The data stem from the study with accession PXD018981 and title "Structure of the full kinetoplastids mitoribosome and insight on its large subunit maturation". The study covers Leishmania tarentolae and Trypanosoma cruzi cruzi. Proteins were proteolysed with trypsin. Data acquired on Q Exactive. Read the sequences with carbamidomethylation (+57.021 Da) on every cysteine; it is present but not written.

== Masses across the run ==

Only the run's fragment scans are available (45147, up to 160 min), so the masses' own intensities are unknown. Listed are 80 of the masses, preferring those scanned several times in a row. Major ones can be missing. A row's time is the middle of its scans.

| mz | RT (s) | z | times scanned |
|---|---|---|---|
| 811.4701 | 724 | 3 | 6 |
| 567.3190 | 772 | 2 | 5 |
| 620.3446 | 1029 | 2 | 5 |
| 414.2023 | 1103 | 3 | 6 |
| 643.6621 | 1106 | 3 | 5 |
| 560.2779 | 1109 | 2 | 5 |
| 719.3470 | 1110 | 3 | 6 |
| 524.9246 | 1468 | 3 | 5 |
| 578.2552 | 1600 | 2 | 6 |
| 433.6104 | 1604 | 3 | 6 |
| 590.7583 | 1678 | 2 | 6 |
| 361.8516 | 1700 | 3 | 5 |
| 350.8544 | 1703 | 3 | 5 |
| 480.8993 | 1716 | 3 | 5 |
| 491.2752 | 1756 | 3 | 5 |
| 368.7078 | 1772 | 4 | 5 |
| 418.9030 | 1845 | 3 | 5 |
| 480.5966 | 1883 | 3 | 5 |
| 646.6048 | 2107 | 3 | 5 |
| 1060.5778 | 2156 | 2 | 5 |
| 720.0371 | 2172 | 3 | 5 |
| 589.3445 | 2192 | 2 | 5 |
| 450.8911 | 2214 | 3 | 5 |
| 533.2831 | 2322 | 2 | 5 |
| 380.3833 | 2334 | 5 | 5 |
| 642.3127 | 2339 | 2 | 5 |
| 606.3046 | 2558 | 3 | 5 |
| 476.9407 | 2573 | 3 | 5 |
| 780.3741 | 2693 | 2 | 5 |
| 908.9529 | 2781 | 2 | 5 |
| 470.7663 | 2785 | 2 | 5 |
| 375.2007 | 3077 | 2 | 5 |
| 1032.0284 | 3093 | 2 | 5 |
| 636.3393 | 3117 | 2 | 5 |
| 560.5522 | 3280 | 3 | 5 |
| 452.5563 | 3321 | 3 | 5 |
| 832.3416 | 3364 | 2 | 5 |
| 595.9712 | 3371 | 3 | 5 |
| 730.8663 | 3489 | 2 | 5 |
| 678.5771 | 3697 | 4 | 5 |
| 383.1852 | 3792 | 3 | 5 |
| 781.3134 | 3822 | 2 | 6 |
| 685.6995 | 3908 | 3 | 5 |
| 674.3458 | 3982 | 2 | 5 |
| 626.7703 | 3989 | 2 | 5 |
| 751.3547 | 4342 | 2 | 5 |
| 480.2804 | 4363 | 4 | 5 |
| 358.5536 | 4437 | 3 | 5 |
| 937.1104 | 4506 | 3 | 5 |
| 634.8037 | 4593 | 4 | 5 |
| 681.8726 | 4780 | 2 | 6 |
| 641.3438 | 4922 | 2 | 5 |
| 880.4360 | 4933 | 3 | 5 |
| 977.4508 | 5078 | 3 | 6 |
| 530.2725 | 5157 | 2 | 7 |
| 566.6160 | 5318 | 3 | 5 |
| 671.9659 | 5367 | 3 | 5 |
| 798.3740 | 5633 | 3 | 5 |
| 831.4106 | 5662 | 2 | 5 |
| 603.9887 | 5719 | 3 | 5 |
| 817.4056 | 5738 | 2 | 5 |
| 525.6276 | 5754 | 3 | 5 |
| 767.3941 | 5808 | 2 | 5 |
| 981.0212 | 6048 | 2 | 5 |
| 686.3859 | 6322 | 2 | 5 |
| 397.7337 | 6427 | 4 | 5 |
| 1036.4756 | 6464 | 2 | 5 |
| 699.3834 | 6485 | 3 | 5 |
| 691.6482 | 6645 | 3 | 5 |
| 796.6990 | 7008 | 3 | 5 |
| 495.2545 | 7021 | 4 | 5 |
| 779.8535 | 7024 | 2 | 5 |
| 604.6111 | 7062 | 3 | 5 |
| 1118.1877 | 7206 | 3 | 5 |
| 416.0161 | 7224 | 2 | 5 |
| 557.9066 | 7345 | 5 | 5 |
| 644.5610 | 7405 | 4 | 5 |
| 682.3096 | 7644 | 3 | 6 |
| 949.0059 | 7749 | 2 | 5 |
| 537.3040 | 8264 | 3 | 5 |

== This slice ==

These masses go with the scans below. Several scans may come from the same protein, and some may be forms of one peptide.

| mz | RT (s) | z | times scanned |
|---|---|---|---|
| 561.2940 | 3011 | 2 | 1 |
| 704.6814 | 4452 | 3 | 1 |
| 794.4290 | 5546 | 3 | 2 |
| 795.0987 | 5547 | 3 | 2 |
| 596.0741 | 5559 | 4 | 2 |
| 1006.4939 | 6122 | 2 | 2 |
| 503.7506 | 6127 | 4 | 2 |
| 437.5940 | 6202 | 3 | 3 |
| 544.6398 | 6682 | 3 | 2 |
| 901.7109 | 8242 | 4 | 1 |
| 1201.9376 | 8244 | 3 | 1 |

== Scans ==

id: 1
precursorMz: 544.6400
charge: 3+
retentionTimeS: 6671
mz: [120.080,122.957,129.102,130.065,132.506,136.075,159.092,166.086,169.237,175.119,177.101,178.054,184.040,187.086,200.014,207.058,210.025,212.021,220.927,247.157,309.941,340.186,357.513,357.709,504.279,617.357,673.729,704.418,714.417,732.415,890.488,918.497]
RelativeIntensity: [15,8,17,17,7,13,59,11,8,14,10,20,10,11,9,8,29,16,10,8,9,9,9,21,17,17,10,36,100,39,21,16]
Interpreted peaks:
m/z 175.119: y1 +R
m/z 504.279: y4 +ESL
m/z 617.357: y5 +L
m/z 714.417: y6 +P
m/z 357.709: y6^2
m/z 732.415: b8
m/z 918.497: b9 +W
m/z 704.418: a8
m/z 340.186: PLE internal
m/z 159.092: immonium W
Putative peptide: RPPVPGGAWPLESLR
ID confidence: 90%
Source protein: Large ribosomal subunit protein uL29m (ECC02_006586, A0A7J6Y124, Trypanosoma cruzi)

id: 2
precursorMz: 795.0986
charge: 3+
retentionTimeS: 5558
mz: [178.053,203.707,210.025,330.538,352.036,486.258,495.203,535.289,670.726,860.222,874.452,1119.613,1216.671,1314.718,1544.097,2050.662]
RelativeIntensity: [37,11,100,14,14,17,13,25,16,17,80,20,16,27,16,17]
Interpreted peaks:
m/z 1119.613: y11
m/z 1216.671: y12 +P
m/z 874.452: b8
m/z 486.258: b9^2 +P
Putative peptide: GVYRFPPGPPPPPGAHDPTVVVK with an M+2 precursor
ID confidence: 60%
Close rivals: another sequence or form, probability 40%
Source protein: Large ribosomal subunit protein uL29m (ECC02_006586, A0A7J6Y124, Trypanosoma cruzi), if the peptide is right

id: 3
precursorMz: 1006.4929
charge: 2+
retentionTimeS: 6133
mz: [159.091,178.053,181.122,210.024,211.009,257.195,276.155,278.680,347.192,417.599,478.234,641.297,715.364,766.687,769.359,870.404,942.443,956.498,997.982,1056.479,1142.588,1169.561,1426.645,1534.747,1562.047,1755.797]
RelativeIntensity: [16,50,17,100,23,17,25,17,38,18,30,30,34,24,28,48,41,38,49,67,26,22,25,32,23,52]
Interpreted peaks:
m/z 276.155: y2 +EK
m/z 347.192: y3 +A
m/z 478.234: y4 +M
m/z 641.297: y5 +Y
m/z 769.359: y6 +Q
m/z 870.404: y7 +T
m/z 1056.479: y8 +W
m/z 1169.561: y9 +L
m/z 1426.645: y11 +EQ
m/z 1755.797: y14 +EEA
m/z 942.443: y15^2 +K
m/z 257.195: b2 +KK
m/z 715.364: b6
m/z 956.498: b8 +QL
m/z 1142.588: b9 +W
m/z 1534.747: b12 +TQY
m/z 997.982: parent-17^2
m/z 159.091: immonium W
Putative peptide: KKEEAEQLWTQYMAEK
ID confidence: 99%
Source protein: Large ribosomal subunit protein uL29m (ECC02_006586, A0A7J6Y124, Trypanosoma cruzi)

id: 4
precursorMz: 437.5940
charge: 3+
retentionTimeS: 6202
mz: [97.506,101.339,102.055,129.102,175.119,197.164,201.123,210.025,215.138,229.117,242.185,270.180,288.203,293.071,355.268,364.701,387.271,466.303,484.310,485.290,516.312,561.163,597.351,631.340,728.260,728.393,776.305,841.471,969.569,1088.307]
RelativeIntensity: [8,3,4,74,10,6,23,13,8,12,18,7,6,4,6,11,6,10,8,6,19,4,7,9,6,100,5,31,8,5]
Interpreted peaks:
m/z 175.119: y1 +R
m/z 288.203: y2 +L
m/z 387.271: y3 +V
m/z 516.312: y4 +E
m/z 631.340: y5 +D
m/z 728.393: y6 +P
m/z 364.701: y6^2
m/z 841.471: y7 +L
m/z 969.569: y8 +K
m/z 485.290: y8^2
m/z 229.117: b2 +VE
m/z 597.351: y10-18^2
m/z 201.123: a2
m/z 242.185: LK internal
m/z 355.268: LKL internal
m/z 484.310: ELKL internal
m/z 102.055: immonium E
Putative peptide: VELKLPDEVLR
ID confidence: 99%
Source protein: Large ribosomal subunit protein uL29m (ECC02_006586, A0A7J6Y124, Trypanosoma cruzi)

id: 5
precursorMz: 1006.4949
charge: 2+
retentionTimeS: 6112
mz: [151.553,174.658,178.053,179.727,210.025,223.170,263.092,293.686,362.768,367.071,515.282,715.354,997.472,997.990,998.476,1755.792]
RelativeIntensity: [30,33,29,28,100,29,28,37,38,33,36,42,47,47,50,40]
Interpreted peaks:
m/z 1755.792: y14
m/z 515.282: b4
m/z 715.354: b6 +AE
m/z 997.472: parent-18^2
m/z 997.990: parent-17^2
Putative peptide: KKEEAEQLWTQYMAEK
ID confidence: 60%
Close rivals: another sequence or form, probability 40%
Source protein: Large ribosomal subunit protein uL29m (ECC02_006586, A0A7J6Y124, Trypanosoma cruzi), if the peptide is right

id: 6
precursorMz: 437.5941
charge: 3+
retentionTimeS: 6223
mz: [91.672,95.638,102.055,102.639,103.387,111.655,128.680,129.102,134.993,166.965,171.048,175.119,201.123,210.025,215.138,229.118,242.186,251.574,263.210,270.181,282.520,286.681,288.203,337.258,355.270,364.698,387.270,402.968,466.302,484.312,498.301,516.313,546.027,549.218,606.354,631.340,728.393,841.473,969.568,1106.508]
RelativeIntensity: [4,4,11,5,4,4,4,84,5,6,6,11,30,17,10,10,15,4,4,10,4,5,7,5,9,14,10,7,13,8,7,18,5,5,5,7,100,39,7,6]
The same precursor as scan 4 and at about the same time. The peaks in common include scan 4's y2, y3, y4, y5, y6, y6^2, y7 and y8.
Interpreted peaks:
m/z 175.119: y1 +R
m/z 288.203: y2 +L
m/z 387.270: y3 +V
m/z 516.313: y4 +E
m/z 631.340: y5 +D
m/z 728.393: y6 +P
m/z 364.698: y6^2
m/z 841.473: y7 +L
m/z 969.568: y8 +K
m/z 606.354: y10^2 +EL
m/z 229.118: b2 +VE
m/z 498.301: y4-18
m/z 201.123: a2
m/z 242.186: LK internal
m/z 355.270: LKL internal
m/z 484.312: ELKL internal
m/z 102.055: immonium E
Putative peptide: VELKLPDEVLR
ID confidence: 99%
Source protein: Large ribosomal subunit protein uL29m (ECC02_006586, A0A7J6Y124, Trypanosoma cruzi)

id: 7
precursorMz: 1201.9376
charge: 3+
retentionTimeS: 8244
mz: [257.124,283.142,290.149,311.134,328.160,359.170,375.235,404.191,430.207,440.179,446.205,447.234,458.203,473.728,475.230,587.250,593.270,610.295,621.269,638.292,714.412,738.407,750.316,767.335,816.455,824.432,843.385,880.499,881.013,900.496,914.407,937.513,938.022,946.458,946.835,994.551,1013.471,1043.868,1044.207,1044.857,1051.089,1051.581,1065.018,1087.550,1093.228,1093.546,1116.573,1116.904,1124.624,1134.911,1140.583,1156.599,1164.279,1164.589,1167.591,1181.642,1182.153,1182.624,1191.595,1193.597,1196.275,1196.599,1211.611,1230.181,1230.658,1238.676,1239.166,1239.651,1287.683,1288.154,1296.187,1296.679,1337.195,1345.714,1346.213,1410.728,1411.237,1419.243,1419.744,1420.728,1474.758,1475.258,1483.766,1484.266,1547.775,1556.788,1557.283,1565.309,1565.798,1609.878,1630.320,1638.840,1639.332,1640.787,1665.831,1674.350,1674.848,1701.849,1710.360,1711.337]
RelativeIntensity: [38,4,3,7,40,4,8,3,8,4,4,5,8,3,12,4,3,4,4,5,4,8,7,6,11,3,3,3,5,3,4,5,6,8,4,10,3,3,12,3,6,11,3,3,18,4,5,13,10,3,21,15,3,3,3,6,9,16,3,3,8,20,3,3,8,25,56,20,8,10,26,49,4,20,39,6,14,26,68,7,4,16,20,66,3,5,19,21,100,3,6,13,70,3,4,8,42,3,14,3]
Interpreted peaks:
m/z 375.235: y3 +SLR
m/z 714.412: y6 +PLE
m/z 900.496: y7 +W
m/z 1182.624: y11
m/z 738.407: y14^2 +PPV
m/z 816.455: y15^2 +R
m/z 880.499: y16^2 +K
m/z 937.513: y17^2 +N
m/z 994.551: y18^2 +N
m/z 1051.089: y19^2 +L
m/z 1124.624: y20^2 +F
m/z 1181.642: y21^2 +N
m/z 1238.676: y22^2 +N
m/z 1296.187: y23^2 +D
m/z 1345.714: y24^2 +V
m/z 1419.243: y25^2 +F
m/z 1483.766: y26^2 +E
m/z 1565.309: y27^2 +Y
m/z 1638.840: y28^2 +F
m/z 1674.350: y29^2 +A
m/z 1116.573: y29^3
m/z 257.124: b3 +NAA
m/z 328.160: b4 +A
m/z 475.230: b5 +F
m/z 638.292: b6 +Y
m/z 767.335: b7 +E
m/z 914.407: b8 +F
m/z 1013.471: b9 +V
m/z 1065.018: b18^2
m/z 1211.611: b21^2 +PPV
m/z 1287.683: y23-17^2
m/z 1337.195: y24-17^2
m/z 1410.728: y25-17^2
m/z 1474.758: y26-18^2
m/z 1475.258: y26-17^2
m/z 1556.788: y27-17^2
m/z 1630.320: y28-17^2
m/z 1665.831: y29-17^2
m/z 311.134: b4-17
m/z 458.203: b5-17
m/z 621.269: b6-17
m/z 750.316: b7-17
m/z 447.234: a5
m/z 610.295: a6
m/z 1196.275: parent-17^3
m/z 283.142: PGGA internal
m/z 290.149: AAF internal
m/z 440.179: FYE internal
m/z 587.250: FYEF internal
m/z 938.022: y17^2+i
m/z 1051.581: y19^2+i
m/z 1116.904: y29^3+i
m/z 1182.153: y21^2+i
m/z 1196.599: parent-17^3+i
m/z 1296.679: y23^2+i
m/z 1346.213: y24^2+i
m/z 1411.237: y25-17^2+i
m/z 1419.744: y25^2+i
m/z 1484.266: y26^2+i
Putative peptide: NAAAFYEFVDNNFLNNKRPPVPGGAWPLESLR
ID confidence: 99%
Source protein: Large ribosomal subunit protein uL29m (ECC02_006586, A0A7J6Y124, Trypanosoma cruzi)

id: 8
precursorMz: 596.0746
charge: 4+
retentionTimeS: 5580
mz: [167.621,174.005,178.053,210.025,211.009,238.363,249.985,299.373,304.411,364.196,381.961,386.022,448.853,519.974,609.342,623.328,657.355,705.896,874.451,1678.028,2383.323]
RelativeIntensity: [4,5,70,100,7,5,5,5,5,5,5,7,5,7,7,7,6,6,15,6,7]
Interpreted peaks:
m/z 657.355: y13^2
m/z 705.896: y14^2 +P
m/z 623.328: b5
m/z 874.451: b8 +PPG
Putative peptide: GVYRFPPGPPPPPGAHDPTVVVK
ID confidence: 60%
Close rivals: another sequence or form, probability 40%
Source protein: Large ribosomal subunit protein uL29m (ECC02_006586, A0A7J6Y124, Trypanosoma cruzi), if the peptide is right

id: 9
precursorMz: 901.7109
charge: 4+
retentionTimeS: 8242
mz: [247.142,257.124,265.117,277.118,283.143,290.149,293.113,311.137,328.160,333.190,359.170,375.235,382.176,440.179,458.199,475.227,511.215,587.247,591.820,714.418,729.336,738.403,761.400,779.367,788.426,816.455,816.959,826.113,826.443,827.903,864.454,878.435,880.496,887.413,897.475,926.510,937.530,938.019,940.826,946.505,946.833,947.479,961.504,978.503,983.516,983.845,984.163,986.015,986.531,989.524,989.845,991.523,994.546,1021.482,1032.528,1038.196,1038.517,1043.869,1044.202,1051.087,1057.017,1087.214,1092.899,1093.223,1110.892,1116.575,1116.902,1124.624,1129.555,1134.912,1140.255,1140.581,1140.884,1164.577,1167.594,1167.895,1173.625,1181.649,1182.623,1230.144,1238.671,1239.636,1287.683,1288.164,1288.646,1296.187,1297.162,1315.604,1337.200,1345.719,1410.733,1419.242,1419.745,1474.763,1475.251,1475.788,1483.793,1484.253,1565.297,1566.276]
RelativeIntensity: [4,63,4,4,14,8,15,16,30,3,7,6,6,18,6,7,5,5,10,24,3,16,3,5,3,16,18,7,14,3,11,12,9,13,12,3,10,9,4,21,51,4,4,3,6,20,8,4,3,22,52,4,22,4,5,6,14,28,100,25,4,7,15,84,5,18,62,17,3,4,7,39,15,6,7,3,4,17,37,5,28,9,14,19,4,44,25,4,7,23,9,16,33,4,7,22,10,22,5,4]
The same neutral mass as scan 7, in a different charge state and at about the same time. Recurring here: scan 7's y21^2, y22^2, y23^2, y24^2, y25^2, y26^2, y27^2 and y29^3.
Interpreted peaks:
m/z 375.235: y3 +SLR
m/z 714.418: y6 +PLE
m/z 1182.623: y11
m/z 591.820: y11^2
m/z 1475.788: y14 +PPV
m/z 738.403: y14^2
m/z 816.455: y15^2 +R
m/z 880.496: y16^2 +K
m/z 937.530: y17^2 +N
m/z 994.546: y18^2 +N
m/z 1051.087: y19^2 +L
m/z 1124.624: y20^2 +F
m/z 1181.649: y21^2 +N
m/z 1238.671: y22^2 +N
m/z 826.113: y22^3
m/z 1296.187: y23^2 +D
m/z 864.454: y23^3
m/z 1345.719: y24^2 +V
m/z 897.475: y24^3
m/z 1419.242: y25^2 +F
m/z 946.505: y25^3
m/z 1483.793: y26^2 +E
m/z 989.524: y26^3
m/z 1565.297: y27^2 +Y
m/z 1043.869: y27^3
m/z 1092.899: y28^3 +F
m/z 1116.575: y29^3 +A
m/z 1140.255: y30^3 +A
m/z 257.124: b3 +NAA
m/z 328.160: b4 +A
m/z 475.227: b5 +F
m/z 1288.646: b23^2
m/z 878.435: b24^3 +G
m/z 986.015: y18-17^2
m/z 1230.144: y22-17^2
m/z 1287.683: y23-17^2
m/z 1337.200: y24-17^2
m/z 1410.733: y25-17^2
m/z 1474.763: y26-18^2
m/z 1475.251: y26-17^2
m/z 311.137: b4-17
m/z 458.199: b5-17
m/z 265.117: YE-28 internal
m/z 277.118: EF internal
m/z 283.143: PGGA internal
m/z 290.149: AAF internal
m/z 293.113: YE internal
m/z 382.176: AFY internal
m/z 440.179: FYE internal
m/z 587.247: FYEF internal
m/z 816.959: y15^2+i
m/z 826.443: y22^3+i
m/z 946.833: y25^3+i
m/z 1044.202: y27^3+i
m/z 1116.902: y29^3+i
m/z 1419.745: y25^2+i
Putative peptide: NAAAFYEFVDNNFLNNKRPPVPGGAWPLESLR
ID confidence: 99%
Source protein: Large ribosomal subunit protein uL29m (ECC02_006586, A0A7J6Y124, Trypanosoma cruzi)

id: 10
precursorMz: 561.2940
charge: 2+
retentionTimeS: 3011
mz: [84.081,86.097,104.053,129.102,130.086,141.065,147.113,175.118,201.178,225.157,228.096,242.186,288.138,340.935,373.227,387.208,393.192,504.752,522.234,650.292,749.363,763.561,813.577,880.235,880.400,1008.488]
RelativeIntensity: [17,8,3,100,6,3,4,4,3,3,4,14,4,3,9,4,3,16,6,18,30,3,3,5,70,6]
Interpreted peaks:
m/z 175.118: y1 +R
m/z 393.192: y3 +SM
m/z 522.234: y4 +E
m/z 650.292: y5 +Q
m/z 749.363: y6 +V
m/z 880.400: y7 +M
m/z 1008.488: y8 +K
m/z 504.752: y8^2
m/z 242.186: b2 +LK
m/z 373.227: b3 +M
m/z 225.157: b2-17
m/z 84.081: immonium K-17
m/z 86.097: immonium L/I
m/z 104.053: immonium M
Putative peptide: LKMVQESMR
ID confidence: 99%
Source protein: Large ribosomal subunit protein uL29m (ECC02_006586, A0A7J6Y124, Trypanosoma cruzi)

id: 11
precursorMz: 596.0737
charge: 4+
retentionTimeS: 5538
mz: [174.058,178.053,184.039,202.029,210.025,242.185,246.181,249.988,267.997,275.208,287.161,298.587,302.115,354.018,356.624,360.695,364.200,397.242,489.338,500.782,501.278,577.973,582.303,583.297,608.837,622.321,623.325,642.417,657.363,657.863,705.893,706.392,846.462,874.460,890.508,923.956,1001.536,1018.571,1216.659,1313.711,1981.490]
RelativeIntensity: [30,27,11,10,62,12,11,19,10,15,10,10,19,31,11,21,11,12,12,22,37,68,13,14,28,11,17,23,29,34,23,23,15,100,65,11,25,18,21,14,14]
Interpreted peaks:
m/z 246.181: y2 +VK
m/z 642.417: y6
m/z 1216.659: y12
m/z 608.837: y12^2
m/z 1313.711: y13 +P
m/z 657.363: y13^2
m/z 705.893: y14^2 +P
m/z 623.325: b5
m/z 360.695: b6^2 +P
m/z 874.460: b8 +PG
m/z 846.462: a8
m/z 397.242: PTVV internal
m/z 657.863: y13^2+i
m/z 706.392: y14^2+i
Putative peptide: GVYRFPPGPPPPPGAHDPTVVVK
ID confidence: 90%
Source protein: Large ribosomal subunit protein uL29m (ECC02_006586, A0A7J6Y124, Trypanosoma cruzi)

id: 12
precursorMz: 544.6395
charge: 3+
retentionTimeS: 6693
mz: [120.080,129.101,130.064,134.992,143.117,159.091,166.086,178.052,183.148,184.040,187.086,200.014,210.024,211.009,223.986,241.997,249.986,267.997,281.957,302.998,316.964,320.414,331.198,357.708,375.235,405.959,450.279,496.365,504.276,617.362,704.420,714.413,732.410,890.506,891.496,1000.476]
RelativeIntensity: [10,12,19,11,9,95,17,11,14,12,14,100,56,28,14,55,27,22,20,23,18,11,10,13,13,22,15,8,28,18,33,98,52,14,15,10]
Same precursor as scan 1 and at about the same time. The peaks in common include that scan's b8, y4, y5, y6 and y6^2.
Interpreted peaks:
m/z 375.235: y3 +SLR
m/z 504.276: y4 +E
m/z 617.362: y5 +L
m/z 714.413: y6 +P
m/z 357.708: y6^2
m/z 450.279: b4
m/z 331.198: b7^2 +PGG
m/z 732.410: b8 +A
m/z 704.420: a8
m/z 159.091: immonium W
Putative peptide: RPPVPGGAWPLESLR
ID confidence: 99%
Source protein: Large ribosomal subunit protein uL29m (ECC02_006586, A0A7J6Y124, Trypanosoma cruzi)

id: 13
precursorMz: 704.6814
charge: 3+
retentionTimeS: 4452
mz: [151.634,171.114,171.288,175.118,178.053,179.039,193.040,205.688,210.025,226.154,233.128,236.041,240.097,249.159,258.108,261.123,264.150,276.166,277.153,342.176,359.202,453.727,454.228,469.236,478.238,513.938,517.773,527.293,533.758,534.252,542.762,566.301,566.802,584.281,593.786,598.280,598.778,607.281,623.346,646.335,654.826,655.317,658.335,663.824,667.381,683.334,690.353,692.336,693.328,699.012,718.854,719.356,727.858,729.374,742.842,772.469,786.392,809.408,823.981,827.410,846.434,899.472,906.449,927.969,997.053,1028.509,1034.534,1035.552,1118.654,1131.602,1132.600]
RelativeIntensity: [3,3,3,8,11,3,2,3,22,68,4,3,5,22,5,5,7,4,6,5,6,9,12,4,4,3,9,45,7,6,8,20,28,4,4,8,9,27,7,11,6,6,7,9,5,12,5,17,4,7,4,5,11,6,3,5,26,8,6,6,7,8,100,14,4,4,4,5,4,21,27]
Interpreted peaks:
m/z 175.118: y1 +R
m/z 359.202: y3 +PS
m/z 527.293: y5 +PA
m/z 264.150: y5^2
m/z 658.335: y6 +M
m/z 729.374: y7 +A
m/z 786.392: y8 +G
m/z 899.472: y9 +L
m/z 1028.509: y10 +E
m/z 846.434: y15^2
m/z 927.969: y16^2 +Y
m/z 258.108: b2 +EQ
m/z 534.252: b4 +YL
m/z 690.353: b5 +R
m/z 827.410: b6 +H
m/z 478.238: b7^2 +Q
m/z 542.762: b8^2 +E
m/z 607.281: b9^2 +E
m/z 663.824: b10^2 +L
m/z 692.336: b11^2 +G
m/z 727.858: b12^2 +A
m/z 342.176: y3-17
m/z 240.097: b2-18
m/z 809.408: b6-18
m/z 469.236: b7-18^2
m/z 533.758: b8-18^2
m/z 598.280: b9-18^2
m/z 598.778: b9-17^2
m/z 654.826: b10-18^2
m/z 655.317: b10-17^2
m/z 683.334: b11-18^2
m/z 718.854: b12-18^2
m/z 699.012: parent-17^3
m/z 171.114: LG internal
m/z 249.159: YL-28 internal
m/z 277.153: YL internal
m/z 719.356: b12-18^2+i
Putative peptide: EQYLRHQEELGAMPAPSR
ID confidence: 99%
Source protein: Large ribosomal subunit protein uL29m (ECC02_006586, A0A7J6Y124, Trypanosoma cruzi)

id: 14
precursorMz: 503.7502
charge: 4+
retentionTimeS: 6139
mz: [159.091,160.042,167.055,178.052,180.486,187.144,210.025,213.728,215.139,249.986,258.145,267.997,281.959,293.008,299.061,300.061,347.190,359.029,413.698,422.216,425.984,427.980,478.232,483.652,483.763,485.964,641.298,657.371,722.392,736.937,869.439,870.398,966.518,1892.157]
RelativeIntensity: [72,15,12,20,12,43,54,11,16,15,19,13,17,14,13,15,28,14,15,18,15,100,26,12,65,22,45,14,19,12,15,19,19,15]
The same neutral mass as scan 3, at another charge and at about the same time. The peaks in common include scan 3's y3, y4, y5 and y7.
Interpreted peaks:
m/z 347.190: y3 +AEK
m/z 478.232: y4 +M
m/z 641.298: y5 +Y
m/z 870.398: y7 +TQ
m/z 258.145: b4^2
m/z 422.216: b7^2 +AEQ
m/z 413.698: b7-17^2
m/z 159.091: immonium W
Putative peptide: KKEEAEQLWTQYMAEK
ID confidence: 90%
Source protein: Large ribosomal subunit protein uL29m (ECC02_006586, A0A7J6Y124, Trypanosoma cruzi)

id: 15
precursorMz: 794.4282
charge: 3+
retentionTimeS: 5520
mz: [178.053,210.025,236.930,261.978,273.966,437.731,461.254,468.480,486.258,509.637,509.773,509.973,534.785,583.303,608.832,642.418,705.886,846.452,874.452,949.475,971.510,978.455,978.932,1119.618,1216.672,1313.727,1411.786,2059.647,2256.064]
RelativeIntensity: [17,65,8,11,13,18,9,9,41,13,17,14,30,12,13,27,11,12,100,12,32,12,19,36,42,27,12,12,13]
Same neutral mass as scan 11, in a different charge state and at about the same time. The peaks in common include that scan's b8, y6, y12, y12^2, y13 and y14^2.
Interpreted peaks:
m/z 642.418: y6
m/z 1119.618: y11
m/z 1216.672: y12 +P
m/z 608.832: y12^2
m/z 1313.727: y13 +P
m/z 705.886: y14^2 +P
m/z 874.452: b8
m/z 437.731: b8^2
m/z 971.510: b9 +P
m/z 486.258: b9^2
m/z 534.785: b10^2 +P
m/z 583.303: b11^2 +P
Putative peptide: GVYRFPPGPPPPPGAHDPTVVVK
ID confidence: 90%
Source protein: Large ribosomal subunit protein uL29m (ECC02_006586, A0A7J6Y124, Trypanosoma cruzi)

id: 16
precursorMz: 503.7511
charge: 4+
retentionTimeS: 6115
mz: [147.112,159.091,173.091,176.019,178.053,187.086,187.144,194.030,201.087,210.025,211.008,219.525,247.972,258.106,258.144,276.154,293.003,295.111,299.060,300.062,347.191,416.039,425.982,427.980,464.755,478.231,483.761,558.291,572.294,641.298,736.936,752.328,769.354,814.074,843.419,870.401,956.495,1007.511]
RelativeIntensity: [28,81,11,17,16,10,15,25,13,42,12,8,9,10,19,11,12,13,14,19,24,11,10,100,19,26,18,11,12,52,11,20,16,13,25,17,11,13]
Same precursor as scan 14 and at about the same time. The peaks in common include scan 14's b4^2, y3, y4, y5 and y7.
Interpreted peaks:
m/z 147.112: y1 +K
m/z 276.154: y2 +E
m/z 347.191: y3 +A
m/z 478.231: y4 +M
m/z 641.298: y5 +Y
m/z 769.354: y6 +Q
m/z 870.401: y7 +T
m/z 258.144: b4^2
m/z 843.419: b7 +AEQ
m/z 956.495: b8 +L
m/z 752.328: y6-17
m/z 173.091: EA-28 internal
m/z 201.087: EA internal
m/z 258.106: EQ internal
m/z 295.111: YM internal
m/z 159.091: immonium W
Putative peptide: KKEEAEQLWTQYMAEK
ID confidence: 99%
Source protein: Large ribosomal subunit protein uL29m (ECC02_006586, A0A7J6Y124, Trypanosoma cruzi)

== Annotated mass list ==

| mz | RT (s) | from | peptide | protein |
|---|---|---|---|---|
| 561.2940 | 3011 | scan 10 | LKMVQESMR | Large ribosomal subunit protein uL29m (A0A7J6Y124) |
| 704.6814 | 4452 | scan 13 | EQYLRHQEELGAMPAPSR | Large ribosomal subunit protein uL29m (A0A7J6Y124) |
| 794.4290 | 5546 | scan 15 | GVYRFPPGPPPPPGAHDPTVVVK | Large ribosomal subunit protein uL29m (A0A7J6Y124) |
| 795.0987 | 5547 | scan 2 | GVYRFPPGPPPPPGAHDPTVVVK with an M+2 precursor (uncertain) | Large ribosomal subunit protein uL29m (A0A7J6Y124), if the peptide is right |
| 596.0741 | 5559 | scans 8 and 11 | GVYRFPPGPPPPPGAHDPTVVVK | Large ribosomal subunit protein uL29m (A0A7J6Y124) |
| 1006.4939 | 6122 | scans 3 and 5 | KKEEAEQLWTQYMAEK | Large ribosomal subunit protein uL29m (A0A7J6Y124) |
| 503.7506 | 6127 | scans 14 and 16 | KKEEAEQLWTQYMAEK | Large ribosomal subunit protein uL29m (A0A7J6Y124) |
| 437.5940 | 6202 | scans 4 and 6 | VELKLPDEVLR | Large ribosomal subunit protein uL29m (A0A7J6Y124) |
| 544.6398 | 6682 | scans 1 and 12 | RPPVPGGAWPLESLR | Large ribosomal subunit protein uL29m (A0A7J6Y124) |
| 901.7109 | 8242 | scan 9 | NAAAFYEFVDNNFLNNKRPPVPGGAWPLESLR | Large ribosomal subunit protein uL29m (A0A7J6Y124) |
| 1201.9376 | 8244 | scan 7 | NAAAFYEFVDNNFLNNKRPPVPGGAWPLESLR | Large ribosomal subunit protein uL29m (A0A7J6Y124) |

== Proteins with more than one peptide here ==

- Scans 1, 3, 4, 6, 7, 9, 10, 11, 12, 13, 14, 15 and 16: 7 peptides of Large ribosomal subunit protein uL29m (ECC02_006586, A0A7J6Y124, Trypanosoma cruzi). These scans cover residues 79-110, 136-162, 190-212 and 243-269 of its 562 residues. Scans 2, 5 and 8 may belong here too.